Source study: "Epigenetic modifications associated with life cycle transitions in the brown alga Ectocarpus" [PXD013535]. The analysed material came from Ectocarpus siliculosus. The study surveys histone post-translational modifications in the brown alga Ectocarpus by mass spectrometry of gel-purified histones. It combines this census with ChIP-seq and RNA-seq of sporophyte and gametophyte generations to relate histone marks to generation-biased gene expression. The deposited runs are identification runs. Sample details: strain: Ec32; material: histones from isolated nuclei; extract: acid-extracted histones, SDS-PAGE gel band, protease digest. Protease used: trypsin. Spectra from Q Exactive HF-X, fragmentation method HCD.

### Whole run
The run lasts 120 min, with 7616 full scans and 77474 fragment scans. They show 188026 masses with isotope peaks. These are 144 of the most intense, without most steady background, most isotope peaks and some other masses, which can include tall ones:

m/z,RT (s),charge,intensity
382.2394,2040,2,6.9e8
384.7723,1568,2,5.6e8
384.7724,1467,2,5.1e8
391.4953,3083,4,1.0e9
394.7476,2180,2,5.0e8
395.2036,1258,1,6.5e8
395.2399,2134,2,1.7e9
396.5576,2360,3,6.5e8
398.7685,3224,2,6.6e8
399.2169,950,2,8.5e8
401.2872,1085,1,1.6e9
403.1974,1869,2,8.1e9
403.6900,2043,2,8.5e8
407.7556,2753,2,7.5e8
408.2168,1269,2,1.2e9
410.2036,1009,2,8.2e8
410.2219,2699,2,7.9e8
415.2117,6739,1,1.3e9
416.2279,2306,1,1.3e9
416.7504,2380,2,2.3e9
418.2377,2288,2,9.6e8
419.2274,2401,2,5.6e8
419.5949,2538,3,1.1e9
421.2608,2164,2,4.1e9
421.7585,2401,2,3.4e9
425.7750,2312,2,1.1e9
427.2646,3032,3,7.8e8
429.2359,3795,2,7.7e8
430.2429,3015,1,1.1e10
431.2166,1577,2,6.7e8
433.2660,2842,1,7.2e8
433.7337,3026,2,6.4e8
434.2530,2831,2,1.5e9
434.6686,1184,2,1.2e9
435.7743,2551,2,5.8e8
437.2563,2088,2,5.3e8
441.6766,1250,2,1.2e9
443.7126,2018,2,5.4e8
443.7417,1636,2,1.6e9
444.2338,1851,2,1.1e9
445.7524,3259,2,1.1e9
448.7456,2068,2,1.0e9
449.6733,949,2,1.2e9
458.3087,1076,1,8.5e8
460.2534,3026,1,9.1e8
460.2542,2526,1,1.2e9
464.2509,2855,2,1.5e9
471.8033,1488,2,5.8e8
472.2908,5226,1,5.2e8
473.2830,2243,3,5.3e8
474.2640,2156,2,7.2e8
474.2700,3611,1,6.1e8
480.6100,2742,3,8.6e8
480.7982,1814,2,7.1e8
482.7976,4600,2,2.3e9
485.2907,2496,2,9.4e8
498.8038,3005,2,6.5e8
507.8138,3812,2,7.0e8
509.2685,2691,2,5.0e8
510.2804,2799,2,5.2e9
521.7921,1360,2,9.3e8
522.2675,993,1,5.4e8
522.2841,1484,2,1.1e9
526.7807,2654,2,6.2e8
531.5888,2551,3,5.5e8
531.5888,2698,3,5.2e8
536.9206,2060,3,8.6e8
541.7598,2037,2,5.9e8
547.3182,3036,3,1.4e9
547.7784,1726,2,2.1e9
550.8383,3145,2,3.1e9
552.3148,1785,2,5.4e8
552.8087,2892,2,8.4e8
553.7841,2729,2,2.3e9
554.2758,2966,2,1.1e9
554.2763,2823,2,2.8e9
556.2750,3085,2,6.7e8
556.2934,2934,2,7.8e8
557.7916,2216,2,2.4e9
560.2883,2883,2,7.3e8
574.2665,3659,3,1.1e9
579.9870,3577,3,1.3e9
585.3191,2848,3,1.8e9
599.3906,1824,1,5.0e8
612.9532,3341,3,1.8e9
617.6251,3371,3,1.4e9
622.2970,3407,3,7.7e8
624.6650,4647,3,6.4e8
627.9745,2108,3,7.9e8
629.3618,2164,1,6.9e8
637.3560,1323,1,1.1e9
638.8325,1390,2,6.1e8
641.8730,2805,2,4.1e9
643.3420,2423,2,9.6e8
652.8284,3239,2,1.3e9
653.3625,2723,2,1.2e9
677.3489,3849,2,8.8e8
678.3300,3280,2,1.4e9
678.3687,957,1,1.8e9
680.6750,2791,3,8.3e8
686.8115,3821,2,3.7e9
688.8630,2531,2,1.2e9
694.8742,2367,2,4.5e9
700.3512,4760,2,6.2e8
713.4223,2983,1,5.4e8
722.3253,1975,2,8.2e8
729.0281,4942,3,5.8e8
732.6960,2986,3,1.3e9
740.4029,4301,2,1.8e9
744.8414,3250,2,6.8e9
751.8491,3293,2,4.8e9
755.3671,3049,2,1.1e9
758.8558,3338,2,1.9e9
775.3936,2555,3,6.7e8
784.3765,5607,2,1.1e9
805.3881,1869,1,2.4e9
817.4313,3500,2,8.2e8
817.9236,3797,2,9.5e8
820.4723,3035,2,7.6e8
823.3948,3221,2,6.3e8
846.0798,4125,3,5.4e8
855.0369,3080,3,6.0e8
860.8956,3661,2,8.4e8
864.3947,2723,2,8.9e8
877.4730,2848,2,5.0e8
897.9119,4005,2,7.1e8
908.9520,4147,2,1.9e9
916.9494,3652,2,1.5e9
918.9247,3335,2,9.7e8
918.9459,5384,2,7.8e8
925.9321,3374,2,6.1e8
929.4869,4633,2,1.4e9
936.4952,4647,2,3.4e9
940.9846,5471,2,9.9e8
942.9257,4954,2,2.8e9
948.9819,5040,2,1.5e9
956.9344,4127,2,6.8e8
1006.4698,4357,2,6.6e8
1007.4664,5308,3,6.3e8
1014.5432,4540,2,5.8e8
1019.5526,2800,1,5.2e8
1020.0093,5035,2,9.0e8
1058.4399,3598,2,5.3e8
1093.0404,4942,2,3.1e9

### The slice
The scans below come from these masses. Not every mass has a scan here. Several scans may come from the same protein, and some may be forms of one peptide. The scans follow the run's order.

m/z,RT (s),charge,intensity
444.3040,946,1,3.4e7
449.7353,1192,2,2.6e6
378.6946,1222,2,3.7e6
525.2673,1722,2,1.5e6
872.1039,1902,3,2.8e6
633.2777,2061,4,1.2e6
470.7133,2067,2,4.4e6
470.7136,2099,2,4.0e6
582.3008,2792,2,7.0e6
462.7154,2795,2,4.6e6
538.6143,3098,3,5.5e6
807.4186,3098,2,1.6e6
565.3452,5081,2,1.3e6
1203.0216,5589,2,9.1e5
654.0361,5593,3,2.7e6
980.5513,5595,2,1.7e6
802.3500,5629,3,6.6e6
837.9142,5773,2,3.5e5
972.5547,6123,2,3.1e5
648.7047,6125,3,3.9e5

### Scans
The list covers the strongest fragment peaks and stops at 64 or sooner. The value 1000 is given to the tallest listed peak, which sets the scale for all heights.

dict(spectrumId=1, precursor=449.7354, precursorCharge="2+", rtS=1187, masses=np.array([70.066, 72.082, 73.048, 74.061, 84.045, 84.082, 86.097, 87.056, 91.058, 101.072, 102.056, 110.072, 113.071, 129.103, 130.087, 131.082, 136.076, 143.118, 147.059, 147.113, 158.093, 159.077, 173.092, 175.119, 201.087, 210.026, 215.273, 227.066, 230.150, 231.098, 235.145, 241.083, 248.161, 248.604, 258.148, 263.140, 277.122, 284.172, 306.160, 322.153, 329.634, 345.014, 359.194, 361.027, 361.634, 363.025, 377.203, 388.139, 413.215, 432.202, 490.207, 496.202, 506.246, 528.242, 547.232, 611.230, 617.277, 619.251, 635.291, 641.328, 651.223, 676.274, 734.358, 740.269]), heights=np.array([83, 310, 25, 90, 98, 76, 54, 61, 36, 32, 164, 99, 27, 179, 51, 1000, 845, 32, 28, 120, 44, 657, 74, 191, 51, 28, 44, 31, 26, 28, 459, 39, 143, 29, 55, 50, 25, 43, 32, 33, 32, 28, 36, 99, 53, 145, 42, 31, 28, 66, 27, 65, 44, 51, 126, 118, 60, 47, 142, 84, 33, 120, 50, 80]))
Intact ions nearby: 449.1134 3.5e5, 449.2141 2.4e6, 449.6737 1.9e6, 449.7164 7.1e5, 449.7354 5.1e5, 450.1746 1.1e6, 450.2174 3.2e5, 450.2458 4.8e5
What each peak is:
y1 +K 147.113
y2 +H 284.172
y3 +E 413.215
y4 +D 528.242
y5 +I 641.328
b2 +TG 159.077
b3 +V 258.148
y1-H2O 129.103
y1-NH3 130.087
a1 74.061
a2 131.082
a3 230.150
immonium V 72.082
immonium E-H2O 84.045
immonium K-NH3 84.082
immonium L/I 86.097
immonium E 102.056
immonium H 110.072
Ranking:
* TGVIDEHK (99%)

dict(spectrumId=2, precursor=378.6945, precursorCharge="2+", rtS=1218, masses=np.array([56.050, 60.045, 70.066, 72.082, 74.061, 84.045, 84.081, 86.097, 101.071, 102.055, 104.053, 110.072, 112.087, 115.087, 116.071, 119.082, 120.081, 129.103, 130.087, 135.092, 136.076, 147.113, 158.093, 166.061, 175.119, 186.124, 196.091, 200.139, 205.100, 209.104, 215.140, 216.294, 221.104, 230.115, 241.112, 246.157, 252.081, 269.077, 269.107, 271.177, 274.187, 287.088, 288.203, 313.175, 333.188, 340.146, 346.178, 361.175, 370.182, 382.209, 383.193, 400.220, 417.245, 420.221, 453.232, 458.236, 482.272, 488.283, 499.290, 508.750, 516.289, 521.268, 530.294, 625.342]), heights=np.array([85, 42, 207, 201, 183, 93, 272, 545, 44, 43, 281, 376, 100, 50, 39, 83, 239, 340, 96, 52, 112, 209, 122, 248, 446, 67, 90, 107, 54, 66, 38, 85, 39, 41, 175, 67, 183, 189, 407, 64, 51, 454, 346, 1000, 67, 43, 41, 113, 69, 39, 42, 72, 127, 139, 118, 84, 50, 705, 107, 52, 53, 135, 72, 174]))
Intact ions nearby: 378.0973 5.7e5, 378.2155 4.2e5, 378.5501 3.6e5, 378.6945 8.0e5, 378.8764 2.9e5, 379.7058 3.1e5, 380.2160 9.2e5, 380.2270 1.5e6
What each peak is: nothing assigned
Ranking: no peptide assigned

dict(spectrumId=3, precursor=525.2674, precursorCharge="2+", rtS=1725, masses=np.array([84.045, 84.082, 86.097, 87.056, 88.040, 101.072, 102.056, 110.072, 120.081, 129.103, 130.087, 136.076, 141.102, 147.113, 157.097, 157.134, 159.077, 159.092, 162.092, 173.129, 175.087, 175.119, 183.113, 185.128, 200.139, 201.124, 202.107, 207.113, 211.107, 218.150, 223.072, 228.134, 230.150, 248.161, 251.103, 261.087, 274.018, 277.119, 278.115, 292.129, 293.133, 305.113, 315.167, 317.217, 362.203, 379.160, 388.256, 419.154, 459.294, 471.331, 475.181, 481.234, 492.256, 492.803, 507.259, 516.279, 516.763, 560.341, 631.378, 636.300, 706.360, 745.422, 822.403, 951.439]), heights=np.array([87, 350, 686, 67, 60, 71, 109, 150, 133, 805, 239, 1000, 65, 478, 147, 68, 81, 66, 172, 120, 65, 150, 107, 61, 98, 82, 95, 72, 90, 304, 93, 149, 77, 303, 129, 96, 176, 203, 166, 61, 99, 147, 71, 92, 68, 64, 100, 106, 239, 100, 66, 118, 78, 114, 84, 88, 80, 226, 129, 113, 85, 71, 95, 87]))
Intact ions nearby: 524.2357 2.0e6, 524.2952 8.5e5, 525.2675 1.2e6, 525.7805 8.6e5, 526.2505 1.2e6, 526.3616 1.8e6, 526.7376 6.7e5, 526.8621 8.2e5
What each peak is:
y1 +K 147.113
y5 636.300
y7 +SV 822.403
b2 +LN 228.134
b3 +S 315.167
y1-H2O 129.103
y1-NH3 130.087
b2-NH3 211.107
a2 200.139
immonium K-NH3 84.082
immonium L/I 86.097
immonium N 87.056
immonium D 88.040
Ranking:
* LNSVDNM(ox)IK (99%)

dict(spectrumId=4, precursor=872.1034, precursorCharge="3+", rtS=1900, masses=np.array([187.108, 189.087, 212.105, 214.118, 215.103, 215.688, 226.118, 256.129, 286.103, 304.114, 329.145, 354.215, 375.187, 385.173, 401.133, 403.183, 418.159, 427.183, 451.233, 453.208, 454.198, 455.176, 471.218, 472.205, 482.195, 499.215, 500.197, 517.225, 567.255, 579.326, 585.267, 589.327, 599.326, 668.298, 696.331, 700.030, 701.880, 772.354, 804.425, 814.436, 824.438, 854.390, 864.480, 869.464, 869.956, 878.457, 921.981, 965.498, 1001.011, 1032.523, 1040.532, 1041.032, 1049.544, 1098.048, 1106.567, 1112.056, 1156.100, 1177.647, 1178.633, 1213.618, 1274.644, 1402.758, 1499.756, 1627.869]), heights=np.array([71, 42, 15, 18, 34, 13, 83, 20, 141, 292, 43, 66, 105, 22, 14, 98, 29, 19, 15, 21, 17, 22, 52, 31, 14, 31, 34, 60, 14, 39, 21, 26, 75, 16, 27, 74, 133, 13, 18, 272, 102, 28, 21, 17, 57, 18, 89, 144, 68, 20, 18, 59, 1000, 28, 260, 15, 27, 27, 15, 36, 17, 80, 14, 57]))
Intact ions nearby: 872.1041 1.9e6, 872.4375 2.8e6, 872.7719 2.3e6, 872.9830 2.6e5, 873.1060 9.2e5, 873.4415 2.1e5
What each peak is:
y6 599.326
y8 +PQ 824.438
y10 +PQ 1049.544
y11 +K 1177.647
y11++ 589.327
y13 +PQ 1402.758
y13++ 701.880
y15 +PQ 1627.869
y15++ 814.436
y16++ +Q 878.457
y17++ +S 921.981
y18++ +S 965.498
y19++ +A 1001.011
y21++ +NP 1106.567
y22++ +V 1156.100
y23++ +D 1213.618
b2 +ST 189.087
b3 +D 304.114
b4 +V 403.183
b5 +N 517.225
b8 +PAS 772.354
y10-NH3 1032.523
y16-NH3++ 869.956
y20-H2O++ 1040.532
y20-NH3++ 1041.032
y21-NH3++ 1098.048
b3-H2O 286.103
b4-H2O 385.173
b5-H2O 499.215
b5-NH3 500.197
b21-H2O++ 1112.056
a4 375.187
DV-CO internal 187.108
NP internal 212.105
VN internal 214.118
DV internal 215.103
QP internal 226.118
PAS internal 256.129
DVN internal 329.145
PQK internal 354.215
QPQP internal 451.233
PASSQ internal 471.218
PQPQK internal 579.326
Ranking:
* STDVNPASSQPQPQKPQPQPQAGRA (99%)

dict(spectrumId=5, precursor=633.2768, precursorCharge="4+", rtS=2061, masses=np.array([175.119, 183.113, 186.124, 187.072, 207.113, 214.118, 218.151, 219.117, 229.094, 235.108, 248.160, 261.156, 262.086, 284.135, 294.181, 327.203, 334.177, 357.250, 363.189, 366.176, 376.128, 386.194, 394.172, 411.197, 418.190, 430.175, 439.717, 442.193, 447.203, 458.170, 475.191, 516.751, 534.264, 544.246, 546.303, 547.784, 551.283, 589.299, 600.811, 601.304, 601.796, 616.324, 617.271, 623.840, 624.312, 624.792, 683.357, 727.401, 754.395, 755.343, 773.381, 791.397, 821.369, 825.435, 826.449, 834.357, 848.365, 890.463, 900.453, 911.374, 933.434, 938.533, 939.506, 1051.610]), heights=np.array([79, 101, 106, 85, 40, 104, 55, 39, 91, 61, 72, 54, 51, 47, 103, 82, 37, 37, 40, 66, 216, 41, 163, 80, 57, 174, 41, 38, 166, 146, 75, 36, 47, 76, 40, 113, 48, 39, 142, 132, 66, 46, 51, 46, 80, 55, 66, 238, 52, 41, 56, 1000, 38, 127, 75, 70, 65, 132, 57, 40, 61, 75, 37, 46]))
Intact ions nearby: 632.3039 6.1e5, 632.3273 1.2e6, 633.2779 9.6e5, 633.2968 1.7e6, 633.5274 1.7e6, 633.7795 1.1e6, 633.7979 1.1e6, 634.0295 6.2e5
What each peak is:
y2 +FK 294.181
y4 +QE 551.283
y6++ +M(ox)H 418.190
b2 +AD 187.072
b8 911.374
b15++ 848.365
y6-CH4SO++ 386.194
Ranking:
* ADEANHC(pam)VVNHTFADM(ox)HQEFK (30%)

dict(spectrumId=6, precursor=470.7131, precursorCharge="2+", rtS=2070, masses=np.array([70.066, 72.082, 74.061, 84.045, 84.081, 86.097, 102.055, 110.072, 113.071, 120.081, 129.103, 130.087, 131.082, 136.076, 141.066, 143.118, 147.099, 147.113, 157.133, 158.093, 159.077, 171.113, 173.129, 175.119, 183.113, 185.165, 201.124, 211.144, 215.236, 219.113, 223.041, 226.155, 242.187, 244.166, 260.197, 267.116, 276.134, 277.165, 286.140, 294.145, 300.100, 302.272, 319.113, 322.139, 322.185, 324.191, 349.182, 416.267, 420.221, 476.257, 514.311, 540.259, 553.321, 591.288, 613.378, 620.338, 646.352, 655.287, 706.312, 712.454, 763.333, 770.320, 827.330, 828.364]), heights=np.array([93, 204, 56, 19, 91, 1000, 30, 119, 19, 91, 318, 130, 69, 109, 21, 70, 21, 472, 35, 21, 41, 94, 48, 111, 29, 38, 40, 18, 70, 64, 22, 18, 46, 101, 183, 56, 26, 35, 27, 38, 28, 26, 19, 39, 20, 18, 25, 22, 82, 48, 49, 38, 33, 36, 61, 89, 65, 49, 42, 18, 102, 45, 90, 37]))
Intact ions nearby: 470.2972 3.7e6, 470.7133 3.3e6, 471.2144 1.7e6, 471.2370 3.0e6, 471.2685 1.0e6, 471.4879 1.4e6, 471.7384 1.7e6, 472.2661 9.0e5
What each peak is:
y1 +R 175.119
y2 +F 322.185
y4 +AM(ox) 540.259
y5 +D 655.287
y6 +D 770.320
y7 +G 827.330
b2 +LG 171.113
b3 +D 286.140
y1-NH3 158.093
y5-CH4SO 591.288
y6-CH4SO 706.312
y7-CH4SO 763.333
a2 143.118
immonium L/I 86.097
immonium F 120.081
Ranking:
* LGDDAM(ox)FR (99%)

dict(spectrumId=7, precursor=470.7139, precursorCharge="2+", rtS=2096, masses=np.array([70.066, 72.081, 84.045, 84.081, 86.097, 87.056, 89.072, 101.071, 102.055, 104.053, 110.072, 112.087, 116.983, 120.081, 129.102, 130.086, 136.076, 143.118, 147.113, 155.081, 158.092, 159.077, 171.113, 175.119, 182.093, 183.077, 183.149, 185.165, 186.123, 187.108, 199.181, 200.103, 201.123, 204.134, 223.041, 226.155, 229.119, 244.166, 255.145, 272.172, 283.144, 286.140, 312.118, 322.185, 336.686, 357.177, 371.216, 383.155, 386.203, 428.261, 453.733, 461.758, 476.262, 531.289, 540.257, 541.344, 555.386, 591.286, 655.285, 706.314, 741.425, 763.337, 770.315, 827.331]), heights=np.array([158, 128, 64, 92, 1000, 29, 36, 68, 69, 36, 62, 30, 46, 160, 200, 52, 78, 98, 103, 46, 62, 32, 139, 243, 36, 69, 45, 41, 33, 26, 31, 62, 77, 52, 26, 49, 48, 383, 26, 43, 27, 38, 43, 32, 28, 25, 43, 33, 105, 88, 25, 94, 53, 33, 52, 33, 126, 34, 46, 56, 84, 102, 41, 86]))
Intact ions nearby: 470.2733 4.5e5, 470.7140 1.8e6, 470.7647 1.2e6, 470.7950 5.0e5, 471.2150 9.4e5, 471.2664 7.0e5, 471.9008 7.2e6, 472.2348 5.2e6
Same precursor as scan 6 and at about the same time. Recurring here: scan 6's b2, b3, y1, y2, y4, y5, y6 and y7.
What each peak is:
y1 +R 175.119
y2 +F 322.185
y4 +AM(ox) 540.257
y5 +D 655.285
y6 +D 770.315
y7 +G 827.331
b2 +LG 171.113
b3 +D 286.140
y1-NH3 158.092
y4-CH4SO 476.262
y5-CH4SO 591.286
y6-CH4SO 706.314
y7-CH4SO 763.337
b4-H2O 383.155
a2 143.118
immonium L/I 86.097
immonium M 104.053
immonium R-NH3 112.087
immonium F 120.081
Ranking:
* LGDDAM(ox)FR (99%)

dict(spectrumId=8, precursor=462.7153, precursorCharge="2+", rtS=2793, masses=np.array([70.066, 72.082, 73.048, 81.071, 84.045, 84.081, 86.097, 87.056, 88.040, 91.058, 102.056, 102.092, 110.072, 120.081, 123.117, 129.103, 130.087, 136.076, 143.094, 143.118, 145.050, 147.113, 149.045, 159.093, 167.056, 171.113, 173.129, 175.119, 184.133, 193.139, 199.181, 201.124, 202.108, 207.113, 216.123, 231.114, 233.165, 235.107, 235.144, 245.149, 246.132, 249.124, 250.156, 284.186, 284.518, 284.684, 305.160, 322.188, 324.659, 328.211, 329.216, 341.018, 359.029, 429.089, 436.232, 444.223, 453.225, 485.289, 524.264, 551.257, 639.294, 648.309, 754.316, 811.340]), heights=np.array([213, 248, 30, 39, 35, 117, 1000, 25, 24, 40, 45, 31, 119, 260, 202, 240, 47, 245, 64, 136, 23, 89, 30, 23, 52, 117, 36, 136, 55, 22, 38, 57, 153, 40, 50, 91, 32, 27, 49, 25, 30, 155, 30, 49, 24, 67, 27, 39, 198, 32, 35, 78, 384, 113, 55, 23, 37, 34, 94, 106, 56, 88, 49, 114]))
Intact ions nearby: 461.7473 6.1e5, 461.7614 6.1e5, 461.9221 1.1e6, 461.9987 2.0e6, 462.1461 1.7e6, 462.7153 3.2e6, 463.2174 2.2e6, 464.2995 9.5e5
Against scan 6, the neutral mass is about 16.00 Da lighter. The peaks in common include that scan's b2, y1 and y2. Shifted by that mass: scan 6's y4 to 524.264, y5 to 639.294, y6 to 754.316, y7 to 811.340.
What each peak is:
y1 +R 175.119
y2 +F 322.188
y3 +M 453.225
y4 +A 524.264
y5 +D 639.294
y6 +D 754.316
y7 +G 811.340
b2 +LG 171.113
y2-NH3 305.160
a2 143.118
immonium L/I 86.097
immonium D 88.040
immonium F 120.081
Ranking:
* LGDDAMFR (99%)

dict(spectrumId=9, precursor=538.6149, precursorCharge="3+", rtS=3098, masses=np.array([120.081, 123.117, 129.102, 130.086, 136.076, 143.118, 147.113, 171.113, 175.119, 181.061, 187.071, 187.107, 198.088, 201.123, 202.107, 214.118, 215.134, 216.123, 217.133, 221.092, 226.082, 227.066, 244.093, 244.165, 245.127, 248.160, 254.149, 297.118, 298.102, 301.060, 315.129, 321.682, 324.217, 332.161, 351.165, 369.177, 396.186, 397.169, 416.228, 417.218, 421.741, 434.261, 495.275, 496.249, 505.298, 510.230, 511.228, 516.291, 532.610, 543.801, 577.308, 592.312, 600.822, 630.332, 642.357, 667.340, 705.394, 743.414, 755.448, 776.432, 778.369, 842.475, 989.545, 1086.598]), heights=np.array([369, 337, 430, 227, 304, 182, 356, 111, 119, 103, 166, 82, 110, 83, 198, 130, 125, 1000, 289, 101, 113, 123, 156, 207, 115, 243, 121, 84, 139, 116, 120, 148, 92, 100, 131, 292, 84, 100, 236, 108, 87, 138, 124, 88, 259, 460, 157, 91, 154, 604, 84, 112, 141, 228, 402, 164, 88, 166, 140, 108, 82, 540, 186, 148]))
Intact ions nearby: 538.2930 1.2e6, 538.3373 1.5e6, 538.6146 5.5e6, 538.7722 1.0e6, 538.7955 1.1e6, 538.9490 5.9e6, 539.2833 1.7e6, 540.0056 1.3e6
What each peak is:
y1 +K 147.113
y2 +T 248.160
y4 +SV 434.261
y5 +A 505.298
y6 +H 642.357
y6++ 321.682
y7 +I 755.448
y8 +S 842.475
y8++ 421.741
y9 +F 989.545
y9++ 495.275
y10 +P 1086.598
y10++ 543.801
y11++ +N 600.822
b2 +QD 244.093
b3 +A 315.129
y1-H2O 129.102
y1-NH3 130.086
y11-NH3++ 592.312
b2-H2O 226.082
b2-NH3 227.066
b3-H2O 297.118
b3-NH3 298.102
b4-H2O 396.186
b4-NH3 397.169
b5-H2O 510.230
p-H2O+++ 532.610
AV-CO internal 143.118
AV internal 171.113
DA internal 187.071
SV internal 187.107
SI internal 201.123
VN internal 214.118
PF-CO internal 217.133
PF internal 245.127
PFS internal 332.161
immonium F 120.081
Ranking:
* QDAVNPFSIHASVTK (99%)

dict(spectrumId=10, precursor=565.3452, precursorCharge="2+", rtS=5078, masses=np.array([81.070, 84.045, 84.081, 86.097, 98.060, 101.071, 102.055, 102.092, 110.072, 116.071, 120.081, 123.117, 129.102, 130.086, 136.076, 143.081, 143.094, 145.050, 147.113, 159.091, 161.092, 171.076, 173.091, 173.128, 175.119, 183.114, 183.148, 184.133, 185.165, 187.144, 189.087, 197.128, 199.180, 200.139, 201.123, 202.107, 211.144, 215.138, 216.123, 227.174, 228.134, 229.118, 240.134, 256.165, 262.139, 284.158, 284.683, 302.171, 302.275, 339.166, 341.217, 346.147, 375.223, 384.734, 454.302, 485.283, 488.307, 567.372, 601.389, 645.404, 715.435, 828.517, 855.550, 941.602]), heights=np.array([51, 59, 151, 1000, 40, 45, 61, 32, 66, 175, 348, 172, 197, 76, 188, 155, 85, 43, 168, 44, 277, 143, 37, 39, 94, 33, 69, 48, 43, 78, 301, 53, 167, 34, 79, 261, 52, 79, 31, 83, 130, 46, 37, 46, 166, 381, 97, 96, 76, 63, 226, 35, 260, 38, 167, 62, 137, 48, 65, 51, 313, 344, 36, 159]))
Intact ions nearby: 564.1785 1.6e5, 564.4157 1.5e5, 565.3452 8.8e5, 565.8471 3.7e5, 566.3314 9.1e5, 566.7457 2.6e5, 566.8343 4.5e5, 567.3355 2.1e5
What each peak is:
y1 +K 147.113
y2 +D 262.139
y3 +L 375.223
y4 +I 488.307
y5 +L 601.389
y6 +N 715.435
y7 +L 828.517
y8 +L 941.602
b2 +ST 189.087
b3 +L 302.171
y1-H2O 129.102
y1-NH3 130.086
b2-H2O 171.076
b3-H2O 284.158
a2 161.092
TL-CO internal 187.144
TL-H2O internal 197.128
LL-CO internal 199.180
LN-CO internal 200.139
LD-CO internal 201.123
TL internal 215.138
LL internal 227.174
LN internal 228.134
LD internal 229.118
LLN internal 341.217
LLNL internal 454.302
immonium K-NH3 84.081
immonium L/I 86.097
Ranking:
* STLLNLILDK (99%)

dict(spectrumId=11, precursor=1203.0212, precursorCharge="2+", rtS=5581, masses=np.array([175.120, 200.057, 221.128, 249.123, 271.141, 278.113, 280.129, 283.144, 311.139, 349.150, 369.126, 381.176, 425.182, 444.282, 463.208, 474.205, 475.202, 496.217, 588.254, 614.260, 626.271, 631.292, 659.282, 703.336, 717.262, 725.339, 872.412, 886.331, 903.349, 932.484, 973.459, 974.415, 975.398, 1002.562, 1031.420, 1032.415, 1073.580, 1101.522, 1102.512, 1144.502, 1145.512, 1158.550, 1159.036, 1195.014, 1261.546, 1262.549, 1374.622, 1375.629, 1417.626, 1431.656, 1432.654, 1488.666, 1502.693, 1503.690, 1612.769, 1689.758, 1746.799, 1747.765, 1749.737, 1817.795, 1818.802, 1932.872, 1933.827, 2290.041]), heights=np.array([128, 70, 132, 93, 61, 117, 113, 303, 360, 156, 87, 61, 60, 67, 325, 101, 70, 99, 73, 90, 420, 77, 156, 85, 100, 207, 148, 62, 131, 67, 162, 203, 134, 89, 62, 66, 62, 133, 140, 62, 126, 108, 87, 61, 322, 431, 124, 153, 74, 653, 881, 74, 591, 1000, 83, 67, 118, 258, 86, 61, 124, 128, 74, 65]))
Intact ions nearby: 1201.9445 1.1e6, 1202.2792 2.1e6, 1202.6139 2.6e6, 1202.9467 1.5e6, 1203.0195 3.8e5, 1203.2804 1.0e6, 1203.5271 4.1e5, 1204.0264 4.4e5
What each peak is:
y1 +R 175.120
y5 631.292
y8 +NND 974.415
y9 +G 1031.420
y10 +I 1144.502
b11 1261.546
b12 +I 1374.622
b13 +G 1431.656
y5-NH3 614.260
y9 isotope 1032.415
b11 isotope 1262.549
b12 isotope 1375.629
b13 isotope 1432.654
Ranking:
* RDNNETSDSIEIGNNDNNNNR (70%)

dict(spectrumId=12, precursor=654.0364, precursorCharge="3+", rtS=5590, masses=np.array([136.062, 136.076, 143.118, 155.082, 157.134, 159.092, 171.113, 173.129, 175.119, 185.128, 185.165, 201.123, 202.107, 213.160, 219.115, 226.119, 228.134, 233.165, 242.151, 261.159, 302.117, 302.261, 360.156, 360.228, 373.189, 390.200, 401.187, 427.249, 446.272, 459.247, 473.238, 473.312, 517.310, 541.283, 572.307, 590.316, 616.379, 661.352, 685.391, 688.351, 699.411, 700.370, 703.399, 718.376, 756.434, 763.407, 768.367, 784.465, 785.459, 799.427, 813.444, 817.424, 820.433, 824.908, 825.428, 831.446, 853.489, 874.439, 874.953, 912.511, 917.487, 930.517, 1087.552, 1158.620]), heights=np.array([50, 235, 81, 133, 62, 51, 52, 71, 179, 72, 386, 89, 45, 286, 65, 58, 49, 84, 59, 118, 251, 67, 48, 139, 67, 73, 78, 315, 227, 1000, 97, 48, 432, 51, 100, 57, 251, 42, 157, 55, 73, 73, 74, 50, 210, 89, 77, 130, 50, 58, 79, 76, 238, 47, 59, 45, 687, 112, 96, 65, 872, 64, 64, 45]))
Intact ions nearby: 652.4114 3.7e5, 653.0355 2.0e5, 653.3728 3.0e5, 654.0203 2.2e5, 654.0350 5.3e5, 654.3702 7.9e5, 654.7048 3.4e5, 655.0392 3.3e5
What each peak is:
y1 +R 175.119
y4 +GTL 446.272
y5 +A 517.310
y6 +V 616.379
y7 +M(ox) 763.407
y8 +G 820.433
y9 +P 917.487
y9++ 459.247
y12 +AGI 1158.620
b2 +VI 213.160
b3 +F 360.228
b4 +L 473.312
b6 +ET 703.399
y7-CH4SO 699.411
y8-CH4SO 756.434
y9-CH4SO 853.489
y9-CH4SO++ 427.249
b6-H2O 685.391
b7-H2O 784.465
b9-H2O 912.511
a2 185.165
VA-CO internal 143.118
PG internal 155.082
VA internal 171.113
TV-CO internal 173.129
TV internal 201.123
VAG internal 228.134
IF-CO internal 233.165
AGI internal 242.151
IF internal 261.159
PGM(ox) internal 302.117
FLE internal 390.200
PGM(ox)V internal 401.187
Ranking:
* VIFLETVAGIPGM(ox)VAGTLR (99%)

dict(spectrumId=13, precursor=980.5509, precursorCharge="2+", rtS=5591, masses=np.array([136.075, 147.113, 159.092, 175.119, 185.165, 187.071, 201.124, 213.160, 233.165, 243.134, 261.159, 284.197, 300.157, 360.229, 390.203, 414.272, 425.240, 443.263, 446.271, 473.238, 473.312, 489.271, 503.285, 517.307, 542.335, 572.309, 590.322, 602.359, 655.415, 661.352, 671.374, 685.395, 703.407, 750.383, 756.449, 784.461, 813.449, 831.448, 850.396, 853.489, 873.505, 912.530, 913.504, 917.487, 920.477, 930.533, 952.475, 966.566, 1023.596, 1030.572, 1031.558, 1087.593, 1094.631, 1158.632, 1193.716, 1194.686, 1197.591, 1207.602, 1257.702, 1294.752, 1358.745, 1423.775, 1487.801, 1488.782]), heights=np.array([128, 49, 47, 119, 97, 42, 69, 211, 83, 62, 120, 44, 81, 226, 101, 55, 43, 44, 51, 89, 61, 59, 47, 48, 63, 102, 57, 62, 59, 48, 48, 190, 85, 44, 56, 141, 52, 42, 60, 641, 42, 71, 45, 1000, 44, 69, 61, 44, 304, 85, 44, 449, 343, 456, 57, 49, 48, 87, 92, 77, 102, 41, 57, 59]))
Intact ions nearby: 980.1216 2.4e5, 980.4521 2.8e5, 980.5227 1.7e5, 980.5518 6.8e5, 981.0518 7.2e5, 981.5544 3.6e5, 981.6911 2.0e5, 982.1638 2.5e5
Same neutral mass as scan 12, in a different charge state and at about the same time. Shared peaks include that scan's b3, b4, b6, y1, y4, y5, y9 and y12.
What each peak is:
y1 +R 175.119
y4 +GTL 446.271
y5 +A 517.307
y9 917.487
y10 +I 1030.572
y11 +G 1087.593
y12 +A 1158.632
y13 +V 1257.702
y14 +T 1358.745
y15 +E 1487.801
b2 +VI 213.160
b3 +F 360.229
b4 +L 473.312
b5 +E 602.359
b6 +T 703.407
b8 +VA 873.505
b9 +G 930.533
y9-CH4SO 853.489
y11-CH4SO 1023.596
y12-CH4SO 1094.631
y14-CH4SO 1294.752
y14-NH3++ 671.374
b6-H2O 685.395
b7-H2O 784.461
b9-H2O 912.530
a2 185.165
TV internal 201.124
IF-CO internal 233.165
LE internal 243.134
IF internal 261.159
FLE internal 390.203
IFLE internal 503.285
Ranking:
* VIFLETVAGIPGM(ox)VAGTLR (99%)

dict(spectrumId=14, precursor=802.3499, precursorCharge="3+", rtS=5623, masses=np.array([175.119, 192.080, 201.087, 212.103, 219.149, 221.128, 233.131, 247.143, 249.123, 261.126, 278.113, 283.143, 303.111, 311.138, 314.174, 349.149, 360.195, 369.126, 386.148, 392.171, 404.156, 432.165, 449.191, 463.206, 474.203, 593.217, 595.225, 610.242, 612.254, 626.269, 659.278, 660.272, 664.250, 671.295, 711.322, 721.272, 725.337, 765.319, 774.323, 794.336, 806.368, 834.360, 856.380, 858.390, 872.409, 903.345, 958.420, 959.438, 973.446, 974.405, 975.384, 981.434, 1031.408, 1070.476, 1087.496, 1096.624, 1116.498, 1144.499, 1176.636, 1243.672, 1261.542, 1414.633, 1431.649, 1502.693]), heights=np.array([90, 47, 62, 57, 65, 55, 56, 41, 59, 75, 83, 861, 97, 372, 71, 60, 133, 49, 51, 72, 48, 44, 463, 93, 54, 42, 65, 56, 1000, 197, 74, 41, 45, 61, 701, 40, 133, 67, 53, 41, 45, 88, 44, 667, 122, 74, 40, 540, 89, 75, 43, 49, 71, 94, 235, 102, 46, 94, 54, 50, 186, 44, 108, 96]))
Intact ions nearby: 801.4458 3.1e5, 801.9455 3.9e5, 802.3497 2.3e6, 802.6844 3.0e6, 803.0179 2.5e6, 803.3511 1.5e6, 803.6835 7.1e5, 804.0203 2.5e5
What each peak is:
y1 +R 175.119
y8 974.405
y9 +G 1031.408
y10 +I 1144.499
b11 1261.542
b13 +IG 1431.649
b13-NH3 1414.633
Ranking:
* RDNNETSDSIEIGNNDNNNNR (35%)

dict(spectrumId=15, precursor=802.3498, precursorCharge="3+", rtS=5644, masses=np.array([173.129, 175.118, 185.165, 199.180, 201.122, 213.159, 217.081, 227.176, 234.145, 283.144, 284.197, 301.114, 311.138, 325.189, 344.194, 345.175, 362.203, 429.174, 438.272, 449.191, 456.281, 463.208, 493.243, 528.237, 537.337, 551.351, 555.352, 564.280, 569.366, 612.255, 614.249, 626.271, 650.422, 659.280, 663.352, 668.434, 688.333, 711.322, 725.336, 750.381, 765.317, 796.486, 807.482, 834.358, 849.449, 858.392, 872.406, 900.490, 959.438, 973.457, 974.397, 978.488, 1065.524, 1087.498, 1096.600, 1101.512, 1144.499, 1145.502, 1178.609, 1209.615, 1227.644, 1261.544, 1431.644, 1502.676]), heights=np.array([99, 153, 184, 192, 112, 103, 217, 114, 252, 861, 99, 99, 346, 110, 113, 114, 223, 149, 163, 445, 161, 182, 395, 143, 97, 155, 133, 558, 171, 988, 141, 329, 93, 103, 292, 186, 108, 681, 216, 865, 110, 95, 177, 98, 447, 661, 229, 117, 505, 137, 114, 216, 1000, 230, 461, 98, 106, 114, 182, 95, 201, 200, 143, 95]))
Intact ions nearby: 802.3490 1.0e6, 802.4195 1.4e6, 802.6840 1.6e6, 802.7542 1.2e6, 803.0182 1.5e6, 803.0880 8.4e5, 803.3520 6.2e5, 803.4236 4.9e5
What each peak is: nothing assigned
Ranking: no confident match
Seems to contain ions of: IIGATIVGAGAGDMISEVSVAMQSK (3+, m/z 802.42): b2 227.176, y2 234.145, b3 284.197, y3 362.203, b5 456.281, y4 493.243, y5 564.280, b6 569.366, y6 663.352, b7 668.434, y7 750.381, y8 849.449, y9 978.488, y10 1065.524, b13 1096.600, y11 1178.609, b14 1227.644

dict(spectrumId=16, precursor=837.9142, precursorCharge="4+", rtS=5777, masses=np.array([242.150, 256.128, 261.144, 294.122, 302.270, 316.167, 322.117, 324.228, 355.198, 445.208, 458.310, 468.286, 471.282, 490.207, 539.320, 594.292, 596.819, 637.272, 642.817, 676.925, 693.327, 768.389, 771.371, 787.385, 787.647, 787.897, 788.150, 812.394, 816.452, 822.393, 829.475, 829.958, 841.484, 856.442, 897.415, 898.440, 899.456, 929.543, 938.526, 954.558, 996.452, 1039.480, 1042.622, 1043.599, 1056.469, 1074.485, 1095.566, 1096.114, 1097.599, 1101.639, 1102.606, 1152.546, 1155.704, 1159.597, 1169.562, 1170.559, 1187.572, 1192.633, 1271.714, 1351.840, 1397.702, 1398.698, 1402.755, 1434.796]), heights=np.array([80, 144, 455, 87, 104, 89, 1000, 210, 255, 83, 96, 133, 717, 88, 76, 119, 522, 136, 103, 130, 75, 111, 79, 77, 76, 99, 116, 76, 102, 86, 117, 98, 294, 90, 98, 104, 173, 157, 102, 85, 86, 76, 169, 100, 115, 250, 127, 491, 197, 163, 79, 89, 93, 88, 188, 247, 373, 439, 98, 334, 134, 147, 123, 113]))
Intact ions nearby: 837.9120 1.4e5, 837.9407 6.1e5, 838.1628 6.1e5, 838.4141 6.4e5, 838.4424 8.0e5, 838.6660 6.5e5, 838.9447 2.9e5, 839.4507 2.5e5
What each peak is: nothing assigned
Ranking: unidentified

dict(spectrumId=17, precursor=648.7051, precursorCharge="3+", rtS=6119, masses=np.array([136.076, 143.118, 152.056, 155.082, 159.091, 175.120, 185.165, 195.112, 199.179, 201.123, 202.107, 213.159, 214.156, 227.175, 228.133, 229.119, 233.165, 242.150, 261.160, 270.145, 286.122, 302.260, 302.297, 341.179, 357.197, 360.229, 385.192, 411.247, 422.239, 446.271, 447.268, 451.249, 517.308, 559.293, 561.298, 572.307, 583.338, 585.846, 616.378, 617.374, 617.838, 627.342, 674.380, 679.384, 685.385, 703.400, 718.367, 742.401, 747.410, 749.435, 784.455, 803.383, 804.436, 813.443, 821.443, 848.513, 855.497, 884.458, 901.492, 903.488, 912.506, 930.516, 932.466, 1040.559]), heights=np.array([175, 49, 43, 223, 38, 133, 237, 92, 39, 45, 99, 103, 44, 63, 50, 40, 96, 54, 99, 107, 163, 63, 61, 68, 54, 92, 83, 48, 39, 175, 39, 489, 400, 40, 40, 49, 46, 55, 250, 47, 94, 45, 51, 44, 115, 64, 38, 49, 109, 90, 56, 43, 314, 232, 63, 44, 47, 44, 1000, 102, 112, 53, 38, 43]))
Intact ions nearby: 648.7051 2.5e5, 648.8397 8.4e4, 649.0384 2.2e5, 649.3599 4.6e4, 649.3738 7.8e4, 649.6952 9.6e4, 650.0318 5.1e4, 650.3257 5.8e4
Relative to scan 13, the neutral mass is about 15.99 Da lighter. Shared peaks include scan 13's b2, b3, b6, b9, y1, y4 and y5. Moved by the same mass: that scan's y9 to 901.492.
What each peak is:
y1 +R 175.120
y4 +GTL 446.271
y5 +A 517.308
y6 +V 616.378
y7 +M 747.410
y8 +G 804.436
y9 +P 901.492
y9++ 451.249
b2 +VI 213.159
b3 +F 360.229
b6 +LET 703.400
b9 +VAG 930.516
y9-NH3 884.458
b6-H2O 685.385
b7-H2O 784.455
b8-H2O 855.497
b9-H2O 912.506
a2 185.165
PG internal 155.082
TV internal 201.123
VAG internal 228.133
IF-CO internal 233.165
AGI internal 242.150
IF internal 261.160
PGM internal 286.122
PGMV internal 385.192
Ranking:
* VIFLETVAGIPGMVAGTLR (99%)

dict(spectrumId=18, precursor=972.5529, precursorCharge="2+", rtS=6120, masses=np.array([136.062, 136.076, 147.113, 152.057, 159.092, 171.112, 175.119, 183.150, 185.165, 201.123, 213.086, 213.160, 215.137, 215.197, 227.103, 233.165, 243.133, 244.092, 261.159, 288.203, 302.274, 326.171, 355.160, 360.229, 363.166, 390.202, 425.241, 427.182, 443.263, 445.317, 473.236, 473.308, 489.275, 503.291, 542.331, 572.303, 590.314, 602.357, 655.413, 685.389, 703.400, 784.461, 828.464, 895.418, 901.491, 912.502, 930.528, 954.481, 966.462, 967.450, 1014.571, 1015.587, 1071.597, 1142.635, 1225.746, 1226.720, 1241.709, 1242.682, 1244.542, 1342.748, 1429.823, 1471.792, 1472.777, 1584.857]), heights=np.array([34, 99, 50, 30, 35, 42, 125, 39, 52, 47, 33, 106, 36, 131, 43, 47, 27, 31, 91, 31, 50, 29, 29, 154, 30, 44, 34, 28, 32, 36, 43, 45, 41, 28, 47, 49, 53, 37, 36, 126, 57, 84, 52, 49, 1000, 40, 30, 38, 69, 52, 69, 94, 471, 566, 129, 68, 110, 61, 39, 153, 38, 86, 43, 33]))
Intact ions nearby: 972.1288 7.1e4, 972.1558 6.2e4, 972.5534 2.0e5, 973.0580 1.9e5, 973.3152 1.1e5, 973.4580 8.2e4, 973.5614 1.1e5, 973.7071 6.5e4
Same neutral mass as scan 17, at another charge and at about the same time. The peaks in common include that scan's b2, b3, b6, b9, y1 and y9.
What each peak is:
y1 +R 175.119
y2 +L 288.203
y9 901.491
y10 +I 1014.571
y11 +G 1071.597
y12 +A 1142.635
y13 +V 1241.709
y14 +T 1342.748
y15 +E 1471.792
y16 +L 1584.857
b2 +VI 213.160
b3 +F 360.229
b4 +L 473.308
b5 +E 602.357
b6 +T 703.400
b9 +VAG 930.528
b6-H2O 685.389
b7-H2O 784.461
a2 185.165
a4 445.317
VA internal 171.112
TV internal 201.123
TL internal 215.137
IF-CO internal 233.165
LE internal 243.133
IF internal 261.159
FLE internal 390.202
Ranking:
* VIFLETVAGIPGMVAGTLR (99%)

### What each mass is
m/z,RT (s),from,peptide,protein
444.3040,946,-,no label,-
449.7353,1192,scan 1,TGVIDEHK,Alternative oxidase isoform A (D7G615)
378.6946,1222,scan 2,no label,-
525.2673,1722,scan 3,LNSVDNM(ox)IK,ABC transporter domain-containing protein (D8LTY8)
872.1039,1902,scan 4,STDVNPASSQPQPQKPQPQPQAGRA,Alternative oxidase isoform A (D7G615)
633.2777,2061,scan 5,ADEANHC(pam)VVNHTFADM(ox)HQEFK (only a guess),"Alternative oxidase isoform A (D7G615), if the peptide is right"
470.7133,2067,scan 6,LGDDAM(ox)FR,Alternative oxidase isoform A (D7G615)
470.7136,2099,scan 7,LGDDAM(ox)FR,Alternative oxidase isoform A (D7G615)
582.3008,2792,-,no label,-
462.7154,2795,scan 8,LGDDAMFR,Alternative oxidase isoform A (D7G615)
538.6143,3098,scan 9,QDAVNPFSIHASVTK,Alternative oxidase isoform A (D7G615)
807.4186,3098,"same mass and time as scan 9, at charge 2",QDAVNPFSIHASVTK,Alternative oxidase isoform A (D7G615)
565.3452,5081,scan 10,STLLNLILDK,ABC transporter domain-containing protein (D8LTY8)
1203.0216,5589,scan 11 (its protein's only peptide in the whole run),RDNNETSDSIEIGNNDNNNNR (uncertain),"Uncharacterized protein (D7FWF6), if the peptide is right (rests on one peptide)"
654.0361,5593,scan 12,VIFLETVAGIPGM(ox)VAGTLR,Alternative oxidase isoform A (D7G615)
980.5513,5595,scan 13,VIFLETVAGIPGM(ox)VAGTLR,Alternative oxidase isoform A (D7G615)
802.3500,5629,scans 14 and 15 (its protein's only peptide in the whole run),RDNNETSDSIEIGNNDNNNNR (only a guess),"Uncharacterized protein (D7FWF6), if the peptide is right (rests on one peptide)"
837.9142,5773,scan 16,no label,-
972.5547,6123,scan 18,VIFLETVAGIPGMVAGTLR,Alternative oxidase isoform A (D7G615)
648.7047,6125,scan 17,VIFLETVAGIPGMVAGTLR,Alternative oxidase isoform A (D7G615)

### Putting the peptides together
- Scans 1, 4, 6, 7, 8, 9, 12, 13, 17 and 18: 5 peptides of Alternative oxidase isoform A (Esi_0071_0022, D7G615). These scans cover residues 174-181, 186-204, 317-324, 353-367 and 398-422 of its 422 residues. Scan 5 may belong here too.
- Scans 3 and 10: 2 peptides of ABC transporter domain-containing protein (Esi_0090_0064, D8LTY8). These scans cover residues 518-527 and 558-566 of its 696 residues.